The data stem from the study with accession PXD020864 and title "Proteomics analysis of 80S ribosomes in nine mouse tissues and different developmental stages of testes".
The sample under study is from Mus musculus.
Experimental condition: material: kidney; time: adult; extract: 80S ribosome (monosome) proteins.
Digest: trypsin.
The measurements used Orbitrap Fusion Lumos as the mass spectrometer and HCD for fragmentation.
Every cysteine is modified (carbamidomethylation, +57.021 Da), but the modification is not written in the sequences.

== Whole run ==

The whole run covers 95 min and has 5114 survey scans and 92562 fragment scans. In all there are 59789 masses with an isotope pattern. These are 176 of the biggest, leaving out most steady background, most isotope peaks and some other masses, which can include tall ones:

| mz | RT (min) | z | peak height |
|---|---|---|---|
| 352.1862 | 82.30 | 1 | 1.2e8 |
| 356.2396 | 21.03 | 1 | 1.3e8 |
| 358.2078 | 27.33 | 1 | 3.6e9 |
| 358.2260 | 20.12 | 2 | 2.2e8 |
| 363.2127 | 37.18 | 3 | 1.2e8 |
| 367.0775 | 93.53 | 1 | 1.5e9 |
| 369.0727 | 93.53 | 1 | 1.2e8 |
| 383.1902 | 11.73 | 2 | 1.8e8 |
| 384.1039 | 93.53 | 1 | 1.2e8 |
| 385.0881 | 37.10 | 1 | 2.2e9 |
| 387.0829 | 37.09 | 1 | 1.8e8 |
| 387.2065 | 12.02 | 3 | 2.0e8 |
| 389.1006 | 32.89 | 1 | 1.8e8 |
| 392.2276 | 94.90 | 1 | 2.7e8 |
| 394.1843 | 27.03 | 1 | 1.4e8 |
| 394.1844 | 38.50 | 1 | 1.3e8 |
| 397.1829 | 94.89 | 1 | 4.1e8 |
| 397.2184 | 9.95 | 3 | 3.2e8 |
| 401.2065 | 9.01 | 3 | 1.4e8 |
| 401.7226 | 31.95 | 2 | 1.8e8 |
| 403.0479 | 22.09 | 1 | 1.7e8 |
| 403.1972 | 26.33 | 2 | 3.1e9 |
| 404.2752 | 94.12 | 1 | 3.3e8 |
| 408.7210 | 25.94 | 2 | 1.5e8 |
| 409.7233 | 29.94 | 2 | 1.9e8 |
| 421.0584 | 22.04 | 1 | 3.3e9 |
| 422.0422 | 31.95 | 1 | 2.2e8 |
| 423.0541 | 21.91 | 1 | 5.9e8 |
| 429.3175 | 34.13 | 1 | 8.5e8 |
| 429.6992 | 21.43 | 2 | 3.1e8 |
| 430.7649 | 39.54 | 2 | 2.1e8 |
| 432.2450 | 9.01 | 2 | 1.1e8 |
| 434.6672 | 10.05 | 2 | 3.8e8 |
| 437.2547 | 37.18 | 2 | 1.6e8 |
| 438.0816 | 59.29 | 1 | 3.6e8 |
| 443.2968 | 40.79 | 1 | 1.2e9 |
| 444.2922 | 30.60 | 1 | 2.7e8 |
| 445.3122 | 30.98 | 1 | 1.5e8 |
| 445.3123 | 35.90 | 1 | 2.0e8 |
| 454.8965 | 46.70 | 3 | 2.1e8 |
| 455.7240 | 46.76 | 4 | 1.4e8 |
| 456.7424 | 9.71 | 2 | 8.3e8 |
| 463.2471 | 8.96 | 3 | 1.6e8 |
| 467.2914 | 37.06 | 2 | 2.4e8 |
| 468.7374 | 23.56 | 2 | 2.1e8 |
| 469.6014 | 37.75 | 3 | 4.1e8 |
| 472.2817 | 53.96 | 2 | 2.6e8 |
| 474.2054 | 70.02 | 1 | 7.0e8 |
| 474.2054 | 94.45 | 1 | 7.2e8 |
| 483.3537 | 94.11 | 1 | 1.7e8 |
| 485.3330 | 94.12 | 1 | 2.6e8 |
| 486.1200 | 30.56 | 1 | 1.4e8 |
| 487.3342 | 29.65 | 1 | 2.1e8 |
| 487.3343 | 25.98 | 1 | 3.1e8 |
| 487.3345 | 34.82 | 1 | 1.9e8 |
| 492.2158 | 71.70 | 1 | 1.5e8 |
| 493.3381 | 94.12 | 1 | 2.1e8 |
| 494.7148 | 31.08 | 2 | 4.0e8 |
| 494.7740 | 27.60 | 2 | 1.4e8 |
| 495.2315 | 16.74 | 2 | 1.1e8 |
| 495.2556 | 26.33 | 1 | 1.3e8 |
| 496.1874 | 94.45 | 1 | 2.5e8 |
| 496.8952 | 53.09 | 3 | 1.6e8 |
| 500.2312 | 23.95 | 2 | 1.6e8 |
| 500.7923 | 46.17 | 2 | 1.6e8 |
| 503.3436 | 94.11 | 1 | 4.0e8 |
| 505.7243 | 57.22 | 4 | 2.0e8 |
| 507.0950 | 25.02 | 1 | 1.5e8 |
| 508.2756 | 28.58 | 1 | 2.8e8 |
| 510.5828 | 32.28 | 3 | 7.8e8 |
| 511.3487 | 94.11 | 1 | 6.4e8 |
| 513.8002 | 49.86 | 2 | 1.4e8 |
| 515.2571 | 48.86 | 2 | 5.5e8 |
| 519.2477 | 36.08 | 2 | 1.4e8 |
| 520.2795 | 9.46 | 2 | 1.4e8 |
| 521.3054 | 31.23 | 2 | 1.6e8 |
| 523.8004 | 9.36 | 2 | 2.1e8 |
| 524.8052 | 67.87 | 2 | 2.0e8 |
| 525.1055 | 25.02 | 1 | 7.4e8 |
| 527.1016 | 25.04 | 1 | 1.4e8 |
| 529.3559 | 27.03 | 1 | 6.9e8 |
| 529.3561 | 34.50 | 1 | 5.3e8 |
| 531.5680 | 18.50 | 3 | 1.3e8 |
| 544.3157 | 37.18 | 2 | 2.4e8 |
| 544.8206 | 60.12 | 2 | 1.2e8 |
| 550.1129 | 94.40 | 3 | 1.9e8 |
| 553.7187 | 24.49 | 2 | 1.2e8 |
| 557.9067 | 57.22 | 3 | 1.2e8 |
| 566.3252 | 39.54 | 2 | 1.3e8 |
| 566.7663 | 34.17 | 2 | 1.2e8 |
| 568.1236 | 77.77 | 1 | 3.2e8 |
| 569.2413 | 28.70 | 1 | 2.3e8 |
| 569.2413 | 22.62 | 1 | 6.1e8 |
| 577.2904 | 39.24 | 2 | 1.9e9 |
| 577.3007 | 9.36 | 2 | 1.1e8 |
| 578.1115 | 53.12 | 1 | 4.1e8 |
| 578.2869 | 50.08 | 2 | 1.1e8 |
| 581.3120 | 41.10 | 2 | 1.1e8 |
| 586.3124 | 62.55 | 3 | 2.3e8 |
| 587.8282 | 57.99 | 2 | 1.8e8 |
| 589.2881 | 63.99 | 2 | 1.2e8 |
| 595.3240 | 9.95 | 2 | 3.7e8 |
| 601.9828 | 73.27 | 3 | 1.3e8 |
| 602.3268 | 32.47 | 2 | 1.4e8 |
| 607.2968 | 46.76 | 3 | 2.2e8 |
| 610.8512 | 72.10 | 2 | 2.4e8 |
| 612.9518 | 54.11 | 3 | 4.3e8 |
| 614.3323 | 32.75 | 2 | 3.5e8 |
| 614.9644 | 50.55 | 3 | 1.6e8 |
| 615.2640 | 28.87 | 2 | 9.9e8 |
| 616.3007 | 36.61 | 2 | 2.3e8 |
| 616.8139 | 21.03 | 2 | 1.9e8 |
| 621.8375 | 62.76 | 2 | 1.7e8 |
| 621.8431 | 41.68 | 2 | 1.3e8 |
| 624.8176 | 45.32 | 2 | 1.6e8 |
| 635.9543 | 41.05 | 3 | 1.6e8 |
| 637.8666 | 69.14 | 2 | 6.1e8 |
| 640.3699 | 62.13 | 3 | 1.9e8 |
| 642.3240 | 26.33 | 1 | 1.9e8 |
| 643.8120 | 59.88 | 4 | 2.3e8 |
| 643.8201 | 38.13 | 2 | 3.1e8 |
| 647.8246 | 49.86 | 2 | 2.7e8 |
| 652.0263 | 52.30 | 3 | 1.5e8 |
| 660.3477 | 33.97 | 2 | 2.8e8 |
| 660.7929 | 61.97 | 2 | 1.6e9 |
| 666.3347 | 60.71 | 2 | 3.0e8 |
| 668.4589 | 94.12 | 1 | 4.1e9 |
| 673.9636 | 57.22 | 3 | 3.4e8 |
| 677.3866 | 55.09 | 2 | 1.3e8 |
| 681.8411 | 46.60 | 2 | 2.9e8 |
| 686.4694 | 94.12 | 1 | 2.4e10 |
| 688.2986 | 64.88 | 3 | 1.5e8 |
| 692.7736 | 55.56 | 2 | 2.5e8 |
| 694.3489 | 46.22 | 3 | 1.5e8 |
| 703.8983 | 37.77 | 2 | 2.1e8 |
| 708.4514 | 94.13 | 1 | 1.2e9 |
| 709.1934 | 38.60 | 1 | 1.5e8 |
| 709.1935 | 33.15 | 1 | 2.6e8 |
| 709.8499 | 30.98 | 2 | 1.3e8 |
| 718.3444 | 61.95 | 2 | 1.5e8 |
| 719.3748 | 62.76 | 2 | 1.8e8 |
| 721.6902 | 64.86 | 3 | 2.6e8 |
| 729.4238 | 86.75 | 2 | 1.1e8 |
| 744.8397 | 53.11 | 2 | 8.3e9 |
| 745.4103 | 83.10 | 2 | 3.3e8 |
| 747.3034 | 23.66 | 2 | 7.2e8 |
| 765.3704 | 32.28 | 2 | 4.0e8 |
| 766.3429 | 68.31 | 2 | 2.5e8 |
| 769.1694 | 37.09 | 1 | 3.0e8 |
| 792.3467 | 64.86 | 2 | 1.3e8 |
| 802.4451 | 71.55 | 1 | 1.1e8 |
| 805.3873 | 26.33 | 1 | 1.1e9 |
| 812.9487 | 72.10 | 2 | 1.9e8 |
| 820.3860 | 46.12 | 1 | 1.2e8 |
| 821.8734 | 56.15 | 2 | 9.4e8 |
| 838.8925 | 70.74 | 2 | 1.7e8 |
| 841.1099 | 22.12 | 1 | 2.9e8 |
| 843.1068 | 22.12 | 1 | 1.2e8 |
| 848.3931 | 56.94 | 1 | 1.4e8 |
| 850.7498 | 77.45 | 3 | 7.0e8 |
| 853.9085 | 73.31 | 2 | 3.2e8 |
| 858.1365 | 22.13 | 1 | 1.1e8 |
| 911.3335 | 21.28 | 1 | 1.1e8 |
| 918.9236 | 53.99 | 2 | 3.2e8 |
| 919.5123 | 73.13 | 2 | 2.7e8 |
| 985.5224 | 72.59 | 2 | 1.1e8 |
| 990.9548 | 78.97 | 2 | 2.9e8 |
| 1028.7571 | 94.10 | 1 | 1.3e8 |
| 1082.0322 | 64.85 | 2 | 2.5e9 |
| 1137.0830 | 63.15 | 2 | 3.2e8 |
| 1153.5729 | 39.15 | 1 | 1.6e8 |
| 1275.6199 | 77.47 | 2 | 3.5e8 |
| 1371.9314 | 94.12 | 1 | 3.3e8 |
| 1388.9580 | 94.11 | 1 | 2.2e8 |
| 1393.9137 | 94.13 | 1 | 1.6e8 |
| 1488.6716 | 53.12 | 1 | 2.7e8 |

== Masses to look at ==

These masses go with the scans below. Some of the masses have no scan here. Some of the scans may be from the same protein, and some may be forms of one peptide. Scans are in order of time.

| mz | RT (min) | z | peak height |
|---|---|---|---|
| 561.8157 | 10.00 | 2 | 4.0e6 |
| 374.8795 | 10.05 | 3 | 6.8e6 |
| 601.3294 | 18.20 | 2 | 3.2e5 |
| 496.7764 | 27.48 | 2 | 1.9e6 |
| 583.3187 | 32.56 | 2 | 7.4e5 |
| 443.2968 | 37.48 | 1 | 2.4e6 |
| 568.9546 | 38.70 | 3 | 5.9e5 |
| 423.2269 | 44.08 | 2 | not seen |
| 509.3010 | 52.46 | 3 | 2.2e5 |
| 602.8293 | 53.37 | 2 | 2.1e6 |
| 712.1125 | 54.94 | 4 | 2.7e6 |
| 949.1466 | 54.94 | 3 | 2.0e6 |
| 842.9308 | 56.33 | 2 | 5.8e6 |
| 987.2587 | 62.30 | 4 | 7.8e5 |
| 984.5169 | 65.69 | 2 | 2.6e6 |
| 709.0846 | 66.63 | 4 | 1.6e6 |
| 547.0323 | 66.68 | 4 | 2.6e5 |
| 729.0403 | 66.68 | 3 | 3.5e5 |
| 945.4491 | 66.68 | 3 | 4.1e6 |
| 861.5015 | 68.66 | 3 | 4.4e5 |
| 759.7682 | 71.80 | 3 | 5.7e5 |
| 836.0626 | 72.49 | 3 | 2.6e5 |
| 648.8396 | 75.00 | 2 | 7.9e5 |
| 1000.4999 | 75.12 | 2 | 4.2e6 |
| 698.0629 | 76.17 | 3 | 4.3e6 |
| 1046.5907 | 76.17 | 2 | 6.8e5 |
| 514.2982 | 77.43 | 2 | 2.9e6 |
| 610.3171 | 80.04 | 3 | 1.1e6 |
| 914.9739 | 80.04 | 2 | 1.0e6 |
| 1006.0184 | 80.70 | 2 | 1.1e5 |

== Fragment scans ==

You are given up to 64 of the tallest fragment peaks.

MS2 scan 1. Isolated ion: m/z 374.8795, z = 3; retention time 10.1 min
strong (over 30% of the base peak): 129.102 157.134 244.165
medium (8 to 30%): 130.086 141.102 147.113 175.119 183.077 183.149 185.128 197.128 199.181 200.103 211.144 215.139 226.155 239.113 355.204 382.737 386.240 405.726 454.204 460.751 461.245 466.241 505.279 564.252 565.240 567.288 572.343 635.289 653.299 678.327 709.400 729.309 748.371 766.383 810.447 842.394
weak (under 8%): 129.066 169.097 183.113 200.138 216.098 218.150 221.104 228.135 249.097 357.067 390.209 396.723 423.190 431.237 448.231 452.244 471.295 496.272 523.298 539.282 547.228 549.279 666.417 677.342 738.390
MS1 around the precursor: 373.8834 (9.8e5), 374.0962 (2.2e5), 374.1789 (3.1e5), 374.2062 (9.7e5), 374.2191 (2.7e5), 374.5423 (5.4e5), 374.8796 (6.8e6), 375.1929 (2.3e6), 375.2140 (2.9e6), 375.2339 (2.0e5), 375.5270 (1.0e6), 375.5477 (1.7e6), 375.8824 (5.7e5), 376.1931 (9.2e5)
Proposed peptide: LAQTHTNIPK
Match confidence: confident, 99%
Ions assigned:
  129.102 y1-H2O
  130.086 y1-NH3
  147.113 y1
  157.134 a2
  183.149 int(IP-CO)
  185.128 b2
  200.103 int(AQ)
  200.138 int(NI-CO)
  211.144 int(IP)
  216.098 int(TN)
  221.104 int(TH-H2O)
  226.155 y2-H2O
  228.135 int(NI)
  239.113 int(TH)
  244.165 y2
  355.204 y6^2
  396.723 y7-H2O^2
  405.726 y7^2
  431.237 b8-H2O^2
  454.204 int(THTN)
  460.751 y8-H2O^2
  461.245 y8-NH3^2
  466.241 int(HTNI)
  471.295 y4
  496.272 y9-H2O^2
  505.279 y9^2
  572.343 y5
  709.400 y6
  738.390 a7
  748.371 b7-H2O
  766.383 b7
  810.447 y7

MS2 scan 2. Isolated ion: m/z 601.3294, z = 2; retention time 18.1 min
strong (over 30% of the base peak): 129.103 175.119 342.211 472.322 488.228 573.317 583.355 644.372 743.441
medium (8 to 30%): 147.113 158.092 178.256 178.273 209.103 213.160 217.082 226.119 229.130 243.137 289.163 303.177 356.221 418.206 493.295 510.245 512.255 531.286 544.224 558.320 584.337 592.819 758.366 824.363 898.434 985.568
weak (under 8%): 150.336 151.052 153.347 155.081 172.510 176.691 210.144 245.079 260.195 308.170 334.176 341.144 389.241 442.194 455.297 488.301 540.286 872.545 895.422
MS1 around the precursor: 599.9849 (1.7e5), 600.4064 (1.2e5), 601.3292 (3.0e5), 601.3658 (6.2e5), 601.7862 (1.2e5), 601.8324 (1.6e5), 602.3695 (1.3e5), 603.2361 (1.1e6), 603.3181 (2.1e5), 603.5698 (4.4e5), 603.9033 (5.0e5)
Proposed peptide: TDNKVLLENR
Match confidence: confident, 99%
Ions assigned:
  158.092 y1-NH3
  175.119 y1
  217.082 b2
  289.163 y2
  342.211 int(NKV)
  418.206 y3
  442.194 b4-NH3
  455.297 int(NKVL)
  493.295 y8^2
  531.286 y4
  540.286 b5-H2O
  592.819 p-NH3^2
  644.372 y5
  743.441 y6
  985.568 y8

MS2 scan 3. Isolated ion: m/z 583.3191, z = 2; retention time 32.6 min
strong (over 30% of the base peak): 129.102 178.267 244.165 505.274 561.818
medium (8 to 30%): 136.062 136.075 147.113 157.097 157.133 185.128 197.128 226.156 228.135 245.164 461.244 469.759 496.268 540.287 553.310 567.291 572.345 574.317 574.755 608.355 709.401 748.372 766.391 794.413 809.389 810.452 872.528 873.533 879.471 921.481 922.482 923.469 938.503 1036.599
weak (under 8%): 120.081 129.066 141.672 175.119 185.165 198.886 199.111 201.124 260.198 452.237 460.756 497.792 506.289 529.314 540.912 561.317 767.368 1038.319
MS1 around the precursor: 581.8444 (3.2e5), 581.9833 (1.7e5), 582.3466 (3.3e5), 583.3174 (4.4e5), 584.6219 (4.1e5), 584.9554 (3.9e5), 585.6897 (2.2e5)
Relative to scan 1, this peptide measures about 43.01 Da heavier. The peaks in common include that scan's y1, y2, y5, y6, y7 and y9^2. Moved by the same mass: scan 1's b2 to 228.135, b7 to 809.389.
Proposed peptide: [Carbamyl]-LAQTHTNIPK
Match confidence: probable, 85%
Close rivals: other (unlikely, 15%)
Ions assigned:
  129.102 a1
  147.113 y1
  157.097 b1
  226.156 y2-H2O
  228.135 b2
  244.165 y2
  460.756 y8-H2O^2
  461.244 y8-NH3^2
  469.759 y8^2
  496.268 y9-H2O^2
  505.274 y9^2
  572.345 y5
  574.317 p-H2O^2
  709.401 y6
  809.389 b7
  810.452 y7
  921.481 y8-NH3
  922.482 b8
  938.503 y8

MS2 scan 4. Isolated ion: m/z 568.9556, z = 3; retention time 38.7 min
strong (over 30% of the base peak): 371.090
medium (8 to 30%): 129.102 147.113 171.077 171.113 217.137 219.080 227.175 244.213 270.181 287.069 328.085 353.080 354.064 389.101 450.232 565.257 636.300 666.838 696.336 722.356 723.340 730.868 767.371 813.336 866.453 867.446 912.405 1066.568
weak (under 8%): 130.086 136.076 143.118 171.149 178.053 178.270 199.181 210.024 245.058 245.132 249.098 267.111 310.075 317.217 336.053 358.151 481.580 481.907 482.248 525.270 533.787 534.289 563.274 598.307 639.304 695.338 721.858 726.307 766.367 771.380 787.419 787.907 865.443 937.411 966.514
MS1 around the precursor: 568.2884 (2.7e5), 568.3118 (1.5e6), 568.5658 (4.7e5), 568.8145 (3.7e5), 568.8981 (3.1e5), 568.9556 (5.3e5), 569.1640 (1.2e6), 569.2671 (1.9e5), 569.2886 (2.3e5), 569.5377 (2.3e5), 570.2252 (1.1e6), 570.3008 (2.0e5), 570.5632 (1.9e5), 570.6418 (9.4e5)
Proposed peptide: MLQHEPDRAFYGLK
Match confidence: confident, 99%
Ions assigned:
  129.102 y1-H2O
  130.086 y1-NH3
  136.076 immonium Y
  147.113 y1
  217.137 a2
  245.132 b2
  317.217 y3
  525.270 y9-NH3^2
  533.787 y9^2
  563.274 p-NH3^3
  598.307 y10^2
  666.838 y11^2
  721.858 y12-H2O^2
  722.356 y12-NH3^2
  723.340 b12^2
  730.868 y12^2
  787.419 y13^2
  1066.568 y9

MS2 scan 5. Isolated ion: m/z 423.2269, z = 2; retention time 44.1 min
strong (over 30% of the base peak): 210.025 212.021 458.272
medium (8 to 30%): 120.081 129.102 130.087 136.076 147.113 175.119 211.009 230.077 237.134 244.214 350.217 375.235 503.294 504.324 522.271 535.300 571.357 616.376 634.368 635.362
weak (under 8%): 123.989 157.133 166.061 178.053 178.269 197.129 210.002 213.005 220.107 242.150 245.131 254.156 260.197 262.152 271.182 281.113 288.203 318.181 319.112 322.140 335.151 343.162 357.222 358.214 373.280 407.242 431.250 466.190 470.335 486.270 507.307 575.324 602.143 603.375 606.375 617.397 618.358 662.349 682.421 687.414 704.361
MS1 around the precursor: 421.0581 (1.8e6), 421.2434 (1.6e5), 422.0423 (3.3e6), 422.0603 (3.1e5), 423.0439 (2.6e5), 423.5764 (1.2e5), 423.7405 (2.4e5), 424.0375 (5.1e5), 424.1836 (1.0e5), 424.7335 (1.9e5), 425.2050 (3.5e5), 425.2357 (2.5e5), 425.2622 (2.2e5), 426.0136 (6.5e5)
Proposed peptide: [Carbamyl]-DALQISR
Match confidence: probable, 85%
Close rivals: other (unlikely, 15%)
Ions assigned:
  175.119 y1
  230.077 b2
  262.152 y2
  343.162 b3
  357.222 y3-H2O
  375.235 y3
  486.270 y4-NH3
  503.294 y4
  616.376 y5
  687.414 y6

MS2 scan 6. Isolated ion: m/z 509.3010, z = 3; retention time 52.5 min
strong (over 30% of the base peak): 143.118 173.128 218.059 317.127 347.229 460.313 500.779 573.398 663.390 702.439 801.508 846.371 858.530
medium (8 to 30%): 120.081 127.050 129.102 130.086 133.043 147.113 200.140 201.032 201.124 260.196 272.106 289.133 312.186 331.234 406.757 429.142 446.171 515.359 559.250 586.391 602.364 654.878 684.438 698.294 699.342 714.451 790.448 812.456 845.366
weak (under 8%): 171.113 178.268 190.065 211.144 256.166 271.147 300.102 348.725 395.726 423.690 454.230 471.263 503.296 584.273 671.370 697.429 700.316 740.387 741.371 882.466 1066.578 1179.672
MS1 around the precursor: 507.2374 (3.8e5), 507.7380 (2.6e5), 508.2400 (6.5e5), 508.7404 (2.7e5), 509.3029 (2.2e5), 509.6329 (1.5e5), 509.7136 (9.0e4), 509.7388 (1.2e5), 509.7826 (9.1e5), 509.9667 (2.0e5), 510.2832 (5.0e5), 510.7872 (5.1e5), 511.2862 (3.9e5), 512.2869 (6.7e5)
Proposed peptide: SINRPMLQAAIALK
Match confidence: confident, 99%
Ions assigned:
  129.102 y1-H2O
  130.086 y1-NH3
  147.113 y1
  173.128 a2
  201.124 b2
  256.166 int(AAI)
  260.196 y2
  331.234 y3
  471.263 b4
  503.296 p-H2O^3
  515.359 y5
  586.391 y6
  654.878 y12-NH3^2
  663.390 y12^2
  697.429 y7-NH3
  714.451 y7
Apparently also in the isolation window: CGVEIISLK [z=2] - b2 218.059, b3 317.127, y3 347.229, b4 446.171, y4 460.313, y5 573.398, y6 702.439, y7 801.508, y8 858.530

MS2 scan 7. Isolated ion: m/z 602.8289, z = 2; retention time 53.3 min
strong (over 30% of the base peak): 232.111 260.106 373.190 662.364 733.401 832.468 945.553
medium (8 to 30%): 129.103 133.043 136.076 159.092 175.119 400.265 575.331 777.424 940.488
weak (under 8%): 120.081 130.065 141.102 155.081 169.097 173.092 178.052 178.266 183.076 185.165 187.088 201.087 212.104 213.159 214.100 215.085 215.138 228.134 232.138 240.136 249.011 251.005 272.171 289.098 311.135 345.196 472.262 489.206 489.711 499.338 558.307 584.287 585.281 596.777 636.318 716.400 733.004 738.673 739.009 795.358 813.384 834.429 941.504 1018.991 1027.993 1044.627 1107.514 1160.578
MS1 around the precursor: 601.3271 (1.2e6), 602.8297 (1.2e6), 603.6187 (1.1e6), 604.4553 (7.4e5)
Proposed peptide: CVLVASPGFVR
Match confidence: confident, 99%
Ions assigned:
  120.081 immonium F
  133.043 a1
  155.081 int(PG)
  175.119 y1
  185.165 int(VL-CO)
  213.159 int(VL)
  232.111 a2
  260.106 b2
  345.196 a3
  373.190 b3
  472.262 b4
  558.307 y5-NH3
  575.331 y5
  662.364 y6
  733.401 y7
  832.468 y8
  945.553 y9
  1044.627 y10

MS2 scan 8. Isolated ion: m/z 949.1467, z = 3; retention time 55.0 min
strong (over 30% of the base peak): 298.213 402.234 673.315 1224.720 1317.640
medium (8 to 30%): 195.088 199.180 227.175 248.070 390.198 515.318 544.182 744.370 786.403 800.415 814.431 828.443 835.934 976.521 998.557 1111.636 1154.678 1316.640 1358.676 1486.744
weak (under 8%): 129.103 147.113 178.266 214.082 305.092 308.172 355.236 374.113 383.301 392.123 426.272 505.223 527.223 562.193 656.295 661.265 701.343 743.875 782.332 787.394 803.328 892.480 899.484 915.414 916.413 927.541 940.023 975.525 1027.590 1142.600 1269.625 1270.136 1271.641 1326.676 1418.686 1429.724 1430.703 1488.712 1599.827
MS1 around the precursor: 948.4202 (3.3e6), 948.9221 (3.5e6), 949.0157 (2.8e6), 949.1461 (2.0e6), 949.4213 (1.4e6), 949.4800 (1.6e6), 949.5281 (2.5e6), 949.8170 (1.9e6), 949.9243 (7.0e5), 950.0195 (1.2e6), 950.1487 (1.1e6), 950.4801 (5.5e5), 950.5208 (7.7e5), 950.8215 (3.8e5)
Proposed peptide: GHIEDCGHWTQIEKPTEVNQILIK
Match confidence: probable, 90%
Ions assigned:
  129.103 y1-H2O
  147.113 y1
  195.088 b2
  308.172 b3
  782.332 b13^2
  1154.678 y10
Apparently also in the isolation window: SCGSSTPDEFPTDIPGTK [z=2] - b2 248.070, b3 305.092, b4 392.123, y4 402.234, y5 515.318, y8 828.443, y12 1316.640

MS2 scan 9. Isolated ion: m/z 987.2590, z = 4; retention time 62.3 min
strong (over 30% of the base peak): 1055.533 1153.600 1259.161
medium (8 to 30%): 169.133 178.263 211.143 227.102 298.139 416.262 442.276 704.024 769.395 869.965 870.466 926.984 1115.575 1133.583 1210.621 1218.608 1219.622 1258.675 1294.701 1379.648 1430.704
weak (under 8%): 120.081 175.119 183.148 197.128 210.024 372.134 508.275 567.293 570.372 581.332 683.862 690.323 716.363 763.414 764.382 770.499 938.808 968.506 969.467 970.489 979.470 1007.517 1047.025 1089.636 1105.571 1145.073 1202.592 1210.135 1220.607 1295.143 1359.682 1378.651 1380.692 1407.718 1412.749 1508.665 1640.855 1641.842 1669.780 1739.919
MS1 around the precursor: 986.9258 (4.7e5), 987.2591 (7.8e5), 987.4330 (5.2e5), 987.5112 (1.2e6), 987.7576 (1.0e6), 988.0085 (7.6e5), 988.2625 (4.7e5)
Proposed peptide: ELEKVTGTQFPEAPLPVPCNPNDVSHGYVTVKPGIR
Match confidence: probable, 90%
Ions assigned:
  120.081 immonium F
  169.133 int(PV-CO)
  175.119 y1
  183.148 int(PL-CO)
  197.128 int(PV)
  211.143 int(PL)
  227.102 int(PE)
  298.139 int(PEA)
  372.134 int(PCN)
  442.276 y4
  508.275 int(PEAPL)
  567.293 b10^2
  570.372 y5
  581.332 b5-H2O
  704.024 y19^3
  764.382 b14^2
  769.395 y21^3
  770.499 y7
  869.965 y16^2
  870.466 y16^2 13C
  926.984 y17^2
  968.506 b9-H2O
  1047.025 y19-NH3^2
  1055.533 y19^2
  1089.636 y10
  1115.575 b10-H2O
  1133.583 b10
  1145.073 y21-NH3^2
  1153.600 y21^2
  1210.135 y22^2
  1258.675 y23^2
  1359.682 b12
  1430.704 b13
  1640.855 b15
  1641.842 y15

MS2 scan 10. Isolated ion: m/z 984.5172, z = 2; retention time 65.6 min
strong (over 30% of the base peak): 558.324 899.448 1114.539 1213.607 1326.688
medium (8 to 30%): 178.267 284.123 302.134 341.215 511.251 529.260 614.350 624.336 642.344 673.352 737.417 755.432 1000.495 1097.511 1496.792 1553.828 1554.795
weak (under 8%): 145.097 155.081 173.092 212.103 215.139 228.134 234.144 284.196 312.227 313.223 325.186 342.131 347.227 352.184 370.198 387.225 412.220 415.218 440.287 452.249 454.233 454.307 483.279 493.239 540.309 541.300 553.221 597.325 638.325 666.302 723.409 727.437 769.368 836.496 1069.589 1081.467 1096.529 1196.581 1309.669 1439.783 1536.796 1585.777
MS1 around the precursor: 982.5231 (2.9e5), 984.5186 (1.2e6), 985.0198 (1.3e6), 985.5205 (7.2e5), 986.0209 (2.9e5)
Proposed peptide: ATEIGGILVNTPEDPNLSK
Match confidence: confident, 99%
Ions assigned:
  145.097 a2
  155.081 b2-H2O
  173.092 b2
  212.103 int(PN)
  228.134 int(NL)
  234.144 y2
  284.123 b3-H2O
  284.196 int(GIL)
  302.134 b3
  325.186 int(PNL)
  341.215 int(IGGI)
  342.131 int(PED)
  347.227 y3
  387.225 a4
  412.220 int(VNTP)
  415.218 b4
  440.287 int(ILVN)
  454.233 b5-H2O
  511.251 b6-H2O
  529.260 b6
  540.309 y5-H2O
  541.300 y5-NH3
  553.221 int(PEDPN)
  558.324 y5
  614.350 a7
  624.336 b7-H2O
  642.344 b7
  673.352 y6
  727.437 a8
  737.417 b8-H2O
  755.432 b8
  836.496 b9-H2O
  899.448 y8
  1000.495 y9
  1069.589 b11
  1096.529 y10-H2O
  1097.511 y10-NH3
  1114.539 y10
  1196.581 y11-NH3
  1213.607 y11
  1309.669 y12-NH3
  1326.688 y12
  1439.783 y13
  1496.792 y14
  1536.796 y15-NH3
  1553.828 y15

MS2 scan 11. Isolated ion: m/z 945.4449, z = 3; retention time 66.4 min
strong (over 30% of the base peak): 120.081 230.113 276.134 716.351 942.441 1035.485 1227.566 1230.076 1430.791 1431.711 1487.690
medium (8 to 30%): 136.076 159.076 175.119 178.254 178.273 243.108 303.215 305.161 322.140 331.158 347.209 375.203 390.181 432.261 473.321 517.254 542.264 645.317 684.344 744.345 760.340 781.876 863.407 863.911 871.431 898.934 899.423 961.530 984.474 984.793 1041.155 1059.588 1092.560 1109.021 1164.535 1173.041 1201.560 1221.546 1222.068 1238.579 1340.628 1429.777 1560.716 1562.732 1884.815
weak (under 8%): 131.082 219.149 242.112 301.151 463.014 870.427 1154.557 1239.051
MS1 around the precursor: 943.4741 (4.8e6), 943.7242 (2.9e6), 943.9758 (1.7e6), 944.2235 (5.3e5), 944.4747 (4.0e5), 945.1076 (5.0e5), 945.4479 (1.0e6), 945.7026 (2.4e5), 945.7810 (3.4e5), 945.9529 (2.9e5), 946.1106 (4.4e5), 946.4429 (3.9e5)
Proposed peptide: AGFVGGQFWSAYMPCDTQNKDAVKR as its M+1 isotope
Match confidence: confident, 99%
Ions assigned:
  120.081 immonium F
  131.082 int(SA-CO)
  136.076 immonium Y
  159.076 int(SA)
  175.119 y1
  230.113 int(TQ)
  243.108 int(QN)
  276.134 b3
  303.215 y2
  322.140 int(SAY)
  347.209 a4
  375.203 b4
  390.181 int(GGQF)
  473.321 y4
  716.351 y12^2
  781.876 y13^2
  863.407 y14^2
  863.911 y14^2 13C
  898.934 y15^2
  942.441 y16^2
  1035.485 y17^2
  1059.588 y9
  1109.021 y18^2
  1164.535 y19-NH3^2
  1173.041 y19^2
  1201.560 y20^2
  1221.546 y21-NH3^2
  1230.076 y21^2
  1431.711 y12
  1562.732 y13

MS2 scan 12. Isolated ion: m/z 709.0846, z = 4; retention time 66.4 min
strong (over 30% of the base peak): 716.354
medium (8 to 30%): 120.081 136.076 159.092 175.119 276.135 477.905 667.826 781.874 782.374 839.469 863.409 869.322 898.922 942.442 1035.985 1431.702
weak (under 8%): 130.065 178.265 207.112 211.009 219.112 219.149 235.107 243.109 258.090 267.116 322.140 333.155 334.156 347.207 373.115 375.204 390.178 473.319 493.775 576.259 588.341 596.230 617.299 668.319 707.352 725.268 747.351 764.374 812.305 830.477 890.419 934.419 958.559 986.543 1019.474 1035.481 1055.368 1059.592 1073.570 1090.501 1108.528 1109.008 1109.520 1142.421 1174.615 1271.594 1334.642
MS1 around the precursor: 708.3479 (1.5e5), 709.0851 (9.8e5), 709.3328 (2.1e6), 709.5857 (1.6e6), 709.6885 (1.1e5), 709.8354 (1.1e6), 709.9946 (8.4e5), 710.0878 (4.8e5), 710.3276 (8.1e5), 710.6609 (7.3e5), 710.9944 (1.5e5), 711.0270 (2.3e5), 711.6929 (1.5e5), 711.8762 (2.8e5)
Proposed peptide: AGFVGGQFWSAYMPCDTQNKDAVKR
Match confidence: confident, 99%
Ions assigned:
  120.081 immonium F
  136.076 immonium Y
  159.092 immonium W
  175.119 y1
  207.112 int(AY-CO)
  235.107 int(AY)
  243.109 int(QN)
  258.090 int(PC)
  276.135 b3
  322.140 int(SAY)
  333.155 int(GQF)
  334.156 int(FW)
  347.207 a4
  373.115 int(PCD)
  375.204 b4
  390.178 int(GGQF)
  473.319 y4
  477.905 y12^3
  588.341 y5
  617.299 b7
  667.826 y11^2
  707.352 y12-H2O^2
  716.354 y12^2
  747.351 b8-NH3
  764.374 b8
  781.874 y13^2
  782.374 y19^3
  830.477 y7
  863.409 y14^2
  890.419 y15-NH3^2
  898.922 y15^2
  942.442 y16^2
  958.559 y8
  1019.474 b10-H2O
  1035.481 y17^2
  1035.985 y17^2 13C
  1059.592 y9
  1090.501 b11-H2O
  1108.528 b11
  1109.008 y18^2
  1174.615 y10
  1271.594 b12
  1334.642 y11
  1431.702 y12
Apparently also in the isolation window: ALRLDVGNFSWGSECCTR [z=3] - y4 596.230, y5 725.268, y6 812.305, b8 839.469, y7 869.322, b9 986.543, b10 1073.570

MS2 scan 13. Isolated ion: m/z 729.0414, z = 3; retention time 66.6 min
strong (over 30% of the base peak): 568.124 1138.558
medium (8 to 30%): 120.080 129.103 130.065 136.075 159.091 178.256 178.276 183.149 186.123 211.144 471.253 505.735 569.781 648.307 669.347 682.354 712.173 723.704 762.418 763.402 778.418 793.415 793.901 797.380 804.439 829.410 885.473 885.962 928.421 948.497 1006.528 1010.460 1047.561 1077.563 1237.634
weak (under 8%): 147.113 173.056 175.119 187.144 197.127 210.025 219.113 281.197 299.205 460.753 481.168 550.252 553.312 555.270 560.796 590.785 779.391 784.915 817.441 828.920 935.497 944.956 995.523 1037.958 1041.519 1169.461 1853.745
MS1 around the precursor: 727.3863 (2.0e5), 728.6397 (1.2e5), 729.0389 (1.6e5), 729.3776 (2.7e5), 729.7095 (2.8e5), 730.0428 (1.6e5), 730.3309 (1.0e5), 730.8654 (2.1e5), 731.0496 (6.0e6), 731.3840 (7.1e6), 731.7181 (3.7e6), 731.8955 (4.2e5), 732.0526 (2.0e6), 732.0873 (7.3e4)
Proposed peptide: GKITFSQWVPLMDESYRK
Match confidence: confident, 99%
Ions assigned:
  120.080 immonium F
  129.103 y1-H2O
  136.075 immonium Y
  147.113 y1
  159.091 immonium W
  183.149 int(PL-CO)
  186.123 b2
  197.127 int(VP)
  211.144 int(PL)
  281.197 b3-H2O
  299.205 b3
  553.312 y4
  569.781 y9^2
  682.354 y5
  762.418 b7
  797.380 y6
  928.421 y7
  948.497 b8
  1041.519 y8
  1047.561 b9
  1138.558 y9
  1237.634 y10

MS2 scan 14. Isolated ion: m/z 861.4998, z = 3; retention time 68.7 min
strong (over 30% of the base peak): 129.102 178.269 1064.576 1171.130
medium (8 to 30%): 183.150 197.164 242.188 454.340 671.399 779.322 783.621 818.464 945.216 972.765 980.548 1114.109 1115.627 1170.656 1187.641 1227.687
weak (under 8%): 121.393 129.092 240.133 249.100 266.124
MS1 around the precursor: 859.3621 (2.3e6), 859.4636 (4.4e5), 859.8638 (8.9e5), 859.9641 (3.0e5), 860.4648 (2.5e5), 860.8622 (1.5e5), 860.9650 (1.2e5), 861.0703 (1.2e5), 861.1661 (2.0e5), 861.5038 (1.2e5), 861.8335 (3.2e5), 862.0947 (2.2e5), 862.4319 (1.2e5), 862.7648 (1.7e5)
Proposed peptide: KILVPALMVTAEKDIVLRPEMSK as its M+1 isotope
Match confidence: possible, 60%
Close rivals: other (possible, 40%)
Ions assigned:
  129.102 y1-H2O
  242.188 b2
  454.340 b4
  818.464 y22^3
  980.548 y17^2
  1064.576 y19^2
  1114.109 y20^2
  1170.656 y21^2
  1187.641 y10

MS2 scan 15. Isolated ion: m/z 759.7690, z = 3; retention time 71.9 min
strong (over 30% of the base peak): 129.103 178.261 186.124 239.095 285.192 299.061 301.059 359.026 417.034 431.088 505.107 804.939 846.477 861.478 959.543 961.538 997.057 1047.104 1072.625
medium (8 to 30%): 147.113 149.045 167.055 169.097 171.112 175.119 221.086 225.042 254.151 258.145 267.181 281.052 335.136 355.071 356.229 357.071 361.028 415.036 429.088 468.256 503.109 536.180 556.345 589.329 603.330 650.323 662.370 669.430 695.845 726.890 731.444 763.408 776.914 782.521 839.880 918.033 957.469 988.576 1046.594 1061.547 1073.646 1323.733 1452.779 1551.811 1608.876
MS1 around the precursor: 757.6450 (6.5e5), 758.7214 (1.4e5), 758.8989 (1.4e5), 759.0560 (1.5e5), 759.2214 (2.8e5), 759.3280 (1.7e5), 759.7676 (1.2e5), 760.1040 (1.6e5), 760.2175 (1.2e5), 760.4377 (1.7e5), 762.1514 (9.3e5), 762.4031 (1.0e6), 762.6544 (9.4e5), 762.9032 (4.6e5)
Proposed peptide: GKVASLIGVEGGHLIDSSLGVLR
Match confidence: confident, 99%
Ions assigned:
  169.097 b2-NH3
  171.112 int(VA)
  175.119 y1
  186.124 b2
  258.145 int(VAS)
  267.181 b3-H2O
  285.192 b3
  356.229 b4
  556.345 b6
  603.330 b13^2
  662.370 y13^2
  669.430 b7
  726.890 y14^2
  731.444 y7
  804.939 y16^2
  846.477 y8
  861.478 y17^2
  918.033 y18^2
  959.543 y9
  961.538 y19^2
  997.057 y20^2
  1046.594 y21^2
  1047.104 y21^2 13C
  1072.625 y10
  1323.733 y13
  1452.779 y14
  1608.876 y16

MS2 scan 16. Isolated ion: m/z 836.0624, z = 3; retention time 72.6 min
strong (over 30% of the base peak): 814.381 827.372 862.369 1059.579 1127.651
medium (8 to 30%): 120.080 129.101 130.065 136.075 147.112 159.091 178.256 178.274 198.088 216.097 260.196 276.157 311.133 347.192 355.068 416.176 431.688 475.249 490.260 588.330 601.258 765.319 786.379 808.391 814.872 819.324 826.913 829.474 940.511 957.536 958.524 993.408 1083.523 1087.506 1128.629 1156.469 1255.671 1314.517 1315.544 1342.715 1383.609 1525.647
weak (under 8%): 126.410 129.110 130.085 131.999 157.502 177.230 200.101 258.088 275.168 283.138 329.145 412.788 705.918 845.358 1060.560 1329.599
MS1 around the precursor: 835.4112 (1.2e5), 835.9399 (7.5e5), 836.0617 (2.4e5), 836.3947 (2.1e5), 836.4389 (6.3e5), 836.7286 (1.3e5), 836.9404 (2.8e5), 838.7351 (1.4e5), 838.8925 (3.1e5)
Proposed peptide: LKAGFVGGQFWSAYMPCDTQNK as its M+1 isotope
Match confidence: probable, 90%
Ions assigned:
  120.080 immonium F
  129.101 y1-H2O
  130.085 y1-NH3
  136.075 immonium Y
  147.112 y1
  159.091 immonium W
  431.688 y7^2
  490.260 y4
  765.319 y6
  862.369 y7
  993.408 y8
  1156.469 y9

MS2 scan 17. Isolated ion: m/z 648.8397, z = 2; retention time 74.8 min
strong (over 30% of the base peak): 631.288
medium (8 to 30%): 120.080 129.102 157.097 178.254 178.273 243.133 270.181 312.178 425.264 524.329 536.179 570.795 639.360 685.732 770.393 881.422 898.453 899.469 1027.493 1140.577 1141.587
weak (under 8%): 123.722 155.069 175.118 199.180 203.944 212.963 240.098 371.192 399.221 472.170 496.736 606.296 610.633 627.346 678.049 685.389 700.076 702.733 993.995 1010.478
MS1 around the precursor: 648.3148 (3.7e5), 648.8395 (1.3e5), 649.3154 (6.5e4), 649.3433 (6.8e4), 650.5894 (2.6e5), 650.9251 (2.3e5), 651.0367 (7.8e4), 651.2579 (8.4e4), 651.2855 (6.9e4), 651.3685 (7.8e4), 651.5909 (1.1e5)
Proposed peptide: [Carbamyl]-ILEQMDVIHR
Match confidence: probable, 85%
Close rivals: other (unlikely, 15%)
Ions assigned:
  129.102 a1
  157.097 b1
  175.118 y1
  243.133 int(LE)
  270.181 b2
  312.178 y2
  371.192 int(LEQ)
  399.221 b3
  425.264 y3
  524.329 y4
  570.795 y9^2
  639.360 y5
  770.393 y6
  881.422 y7-NH3
  898.453 y7
  1010.478 y8-NH3
  1027.493 y8
  1140.577 y9
  1141.587 y9 13C

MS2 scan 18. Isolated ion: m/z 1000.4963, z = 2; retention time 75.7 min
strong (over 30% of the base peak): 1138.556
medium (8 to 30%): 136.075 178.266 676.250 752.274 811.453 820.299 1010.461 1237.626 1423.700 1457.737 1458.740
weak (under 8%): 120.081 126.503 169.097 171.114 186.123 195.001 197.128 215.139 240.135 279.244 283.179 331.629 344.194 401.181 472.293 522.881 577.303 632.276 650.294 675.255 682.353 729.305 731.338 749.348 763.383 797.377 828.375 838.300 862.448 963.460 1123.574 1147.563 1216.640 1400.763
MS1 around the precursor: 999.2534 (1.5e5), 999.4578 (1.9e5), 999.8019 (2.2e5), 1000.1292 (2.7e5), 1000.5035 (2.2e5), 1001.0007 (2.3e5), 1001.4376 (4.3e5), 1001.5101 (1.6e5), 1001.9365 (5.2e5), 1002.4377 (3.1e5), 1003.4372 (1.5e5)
Against scan 13, this peptide measures about 185.12 Da lighter. Shared peaks include scan 13's y5, y6, y9 and y10. Shifted by that mass: scan 13's b7 to 577.303 (b5 here), b8 to 763.383 (b6 here), b9 to 862.448 (b7 here).
Proposed peptide: ITFSQWVPLMDESYRK
Match confidence: probable, 90%
Ions assigned:
  120.081 immonium F
  136.075 immonium Y
  197.128 b2-H2O
  215.139 b2
  344.194 b3-H2O
  577.303 b5
  682.353 y5
  763.383 b6
  797.377 y6
  862.448 b7
  1138.556 y9
  1237.626 y10
  1423.700 y11

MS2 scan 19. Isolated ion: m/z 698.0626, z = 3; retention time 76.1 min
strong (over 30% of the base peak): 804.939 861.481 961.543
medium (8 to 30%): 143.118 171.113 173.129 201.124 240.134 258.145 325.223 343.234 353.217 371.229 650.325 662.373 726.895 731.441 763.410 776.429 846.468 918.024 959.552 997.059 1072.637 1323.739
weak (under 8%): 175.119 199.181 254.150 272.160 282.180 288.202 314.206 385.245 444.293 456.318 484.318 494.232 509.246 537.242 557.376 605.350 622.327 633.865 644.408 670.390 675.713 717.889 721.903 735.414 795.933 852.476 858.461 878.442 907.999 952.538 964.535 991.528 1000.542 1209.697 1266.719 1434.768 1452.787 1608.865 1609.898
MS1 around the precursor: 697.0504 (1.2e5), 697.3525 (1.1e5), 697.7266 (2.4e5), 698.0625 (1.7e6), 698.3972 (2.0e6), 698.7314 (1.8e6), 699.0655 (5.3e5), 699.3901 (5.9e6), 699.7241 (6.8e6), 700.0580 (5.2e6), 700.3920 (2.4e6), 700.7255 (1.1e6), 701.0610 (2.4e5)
Compared with scan 15, this peptide measures about 185.12 Da lighter. Shared peaks include that scan's y14, y14^2, y16, y16^2, y17^2, y18^2, y19^2 and y20^2. Shifted by that mass: that scan's b4 to 171.113 (b2 here), b6 to 371.229 (b4 here), b7 to 484.318 (b5 here).
Proposed peptide: VASLIGVEGGHLIDSSLGVLR
Match confidence: confident, 99%
Ions assigned:
  143.118 a2
  171.113 b2
  173.129 int(SL-CO)
  175.119 y1
  201.124 int(SL)
  240.134 b3-H2O
  254.150 int(ASL-H2O)
  258.145 b3
  272.160 int(ASL)
  288.202 y2
  314.206 int(SLI)
  343.234 a4
  353.217 b4-H2O
  371.229 b4
  385.245 int(ASLI)
  444.293 y4
  456.318 a5
  484.318 b5
  557.376 y5
  605.350 y11^2
  633.865 y12^2
  644.408 y6
  662.373 y13^2
  717.889 y14-H2O^2
  726.895 y14^2
  731.441 y7
  776.429 y15^2
  795.933 y16-H2O^2
  804.939 y16^2
  846.468 y8
  852.476 y17-H2O^2
  861.481 y17^2
  918.024 y18^2
  952.538 y19-H2O^2
  959.552 y9
  961.543 y19^2
  997.059 y20^2
  1072.637 y10
  1209.697 y11
  1266.719 y12
  1323.739 y13
  1434.768 y14-H2O
  1452.787 y14
  1608.865 y16

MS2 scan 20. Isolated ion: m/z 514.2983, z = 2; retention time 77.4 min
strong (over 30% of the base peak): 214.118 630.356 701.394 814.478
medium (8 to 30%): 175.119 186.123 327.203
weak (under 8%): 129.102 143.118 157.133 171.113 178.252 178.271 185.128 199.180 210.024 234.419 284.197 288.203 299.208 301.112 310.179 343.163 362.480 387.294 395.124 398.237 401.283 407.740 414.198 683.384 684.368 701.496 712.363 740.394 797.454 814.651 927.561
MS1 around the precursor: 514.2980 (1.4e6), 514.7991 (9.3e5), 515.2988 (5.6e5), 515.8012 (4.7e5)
Proposed peptide: [Carbamyl]-GLLADNLIR
Match confidence: probable, 85%
Close rivals: other (unlikely, 15%)
Ions assigned:
  157.133 int(LA-CO)
  175.119 y1
  185.128 int(LA)
  186.123 a2
  214.118 b2
  288.203 y2
  299.208 a3
  301.112 int(ADN)
  327.203 b3
  343.163 int(DNL)
  398.237 b4
  401.283 y3
  407.740 y7^2
  414.198 int(LADN)
  630.356 y5
  683.384 y6-H2O
  684.368 y6-NH3
  701.394 y6
  740.394 b7
  797.454 y7-NH3
  814.478 y7
  927.561 y8

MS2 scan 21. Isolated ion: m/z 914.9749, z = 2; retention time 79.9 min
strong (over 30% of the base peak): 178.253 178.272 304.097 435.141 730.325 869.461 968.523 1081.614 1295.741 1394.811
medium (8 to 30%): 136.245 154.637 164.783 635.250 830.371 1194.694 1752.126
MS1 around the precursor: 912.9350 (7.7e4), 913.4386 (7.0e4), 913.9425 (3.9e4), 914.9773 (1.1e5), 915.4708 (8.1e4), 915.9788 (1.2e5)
Proposed peptide: DMGMVTILVHNTASALR
Match confidence: probable, 90%
Ions assigned:
  304.097 b3
  435.141 b4
  635.250 b6
  730.325 b7-H2O
  869.461 y8
  968.523 y9
  1081.614 y10
  1194.694 y11
  1295.741 y12
  1394.811 y13

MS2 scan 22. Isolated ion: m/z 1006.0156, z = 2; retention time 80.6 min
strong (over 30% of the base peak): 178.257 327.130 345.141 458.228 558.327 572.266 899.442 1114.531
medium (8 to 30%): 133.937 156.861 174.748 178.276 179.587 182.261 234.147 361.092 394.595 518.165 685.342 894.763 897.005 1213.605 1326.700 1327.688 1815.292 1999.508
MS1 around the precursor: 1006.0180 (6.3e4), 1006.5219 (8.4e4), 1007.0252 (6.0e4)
Compared with scan 10, the neutral mass is about 43.00 Da heavier. Shared peaks include that scan's y2, y5, y8, y10, y11 and y12. Shifted by that mass: that scan's b3 to 345.141, b6 to 572.266, b7 to 685.342.
Proposed peptide: [Carbamyl]-ATEIGGILVNTPEDPNLSK
Match confidence: probable, 90%
Ions assigned:
  234.147 y2
  327.130 b3-H2O
  345.141 b3
  458.228 b4
  558.327 y5
  572.266 b6
  685.342 b7
  899.442 y8
  1114.531 y10
  1213.605 y11
  1326.700 y12

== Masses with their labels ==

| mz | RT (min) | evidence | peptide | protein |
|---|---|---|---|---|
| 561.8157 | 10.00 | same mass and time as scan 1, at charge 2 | LAQTHTNIPK | Dpep1 |
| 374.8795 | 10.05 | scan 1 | LAQTHTNIPK | Dpep1 |
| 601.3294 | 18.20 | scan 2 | TDNKVLLENR | Pelo |
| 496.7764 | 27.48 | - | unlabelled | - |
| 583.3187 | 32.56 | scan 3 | [Carbamyl]-LAQTHTNIPK | Dpep1 |
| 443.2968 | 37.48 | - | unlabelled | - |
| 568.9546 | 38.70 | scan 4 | MLQHEPDRAFYGLK | Pelo |
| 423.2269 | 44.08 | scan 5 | [Carbamyl]-DALQISR | Dpep1 (or a close relative) |
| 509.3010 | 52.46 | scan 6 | SINRPMLQAAIALK | Ephx2 |
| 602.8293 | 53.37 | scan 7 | CVLVASPGFVR | Pelo |
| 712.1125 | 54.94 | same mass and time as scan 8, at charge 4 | GHIEDCGHWTQIEKPTEVNQILIK | Ephx2 |
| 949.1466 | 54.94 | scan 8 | GHIEDCGHWTQIEKPTEVNQILIK | Ephx2 |
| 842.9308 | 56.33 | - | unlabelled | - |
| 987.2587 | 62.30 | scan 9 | ELEKVTGTQFPEAPLPVPCNPNDVSHGYVTVKPGIR | Ephx2 |
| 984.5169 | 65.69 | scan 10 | ATEIGGILVNTPEDPNLSK | Ephx2 |
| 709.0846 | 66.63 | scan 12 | AGFVGGQFWSAYMPCDTQNKDAVKR | Dpep1 |
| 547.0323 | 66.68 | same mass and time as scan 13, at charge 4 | GKITFSQWVPLMDESYRK | Ephx2 |
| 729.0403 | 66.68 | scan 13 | GKITFSQWVPLMDESYRK | Ephx2 |
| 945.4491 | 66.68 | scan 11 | AGFVGGQFWSAYMPCDTQNKDAVKR as its M+1 isotope | Dpep1 |
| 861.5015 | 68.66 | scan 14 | KILVPALMVTAEKDIVLRPEMSK as its M+1 isotope (uncertain) | Ephx2, if the peptide is right |
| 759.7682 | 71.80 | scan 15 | GKVASLIGVEGGHLIDSSLGVLR | Dpep1 |
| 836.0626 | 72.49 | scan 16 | LKAGFVGGQFWSAYMPCDTQNK as its M+1 isotope | Dpep1 |
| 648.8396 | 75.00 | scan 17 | [Carbamyl]-ILEQMDVIHR | Dpep1 |
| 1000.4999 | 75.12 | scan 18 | ITFSQWVPLMDESYRK | Ephx2 |
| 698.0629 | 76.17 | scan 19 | VASLIGVEGGHLIDSSLGVLR | Dpep1 |
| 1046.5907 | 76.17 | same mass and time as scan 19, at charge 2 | VASLIGVEGGHLIDSSLGVLR | Dpep1 |
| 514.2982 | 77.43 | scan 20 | [Carbamyl]-GLLADNLIR | Dpep1 |
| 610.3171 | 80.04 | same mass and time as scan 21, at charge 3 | DMGMVTILVHNTASALR | Ephx2 |
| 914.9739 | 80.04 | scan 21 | DMGMVTILVHNTASALR | Ephx2 |
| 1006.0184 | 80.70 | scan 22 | [Carbamyl]-ATEIGGILVNTPEDPNLSK | Ephx2 |

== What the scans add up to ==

- Scans 1, 3, 5, 11, 12, 15, 16, 17, 19 and 20: 8 peptides of Dipeptidase 1 (Dpep1, P31428). These scans cover residues 61-107, 132-154, 222-228 and 340-348 of its 410 residues. 1 of the peptides could also come from a close relative.
- Scans 2, 4 and 7: 3 peptides of Protein pelota homolog (Pelo, Q80X73). These scans cover residues 204-214, 228-237 and 284-297 of its 385 residues.
- Scans 6, 8, 9, 10, 13, 18, 21 and 22: 7 peptides of Bifunctional epoxide hydrolase 2 (Ephx2, P34914). These scans cover residues 56-73, 100-113, 195-247, 421-439 and 516-539 of its 554 residues. Scan 14 may belong here too.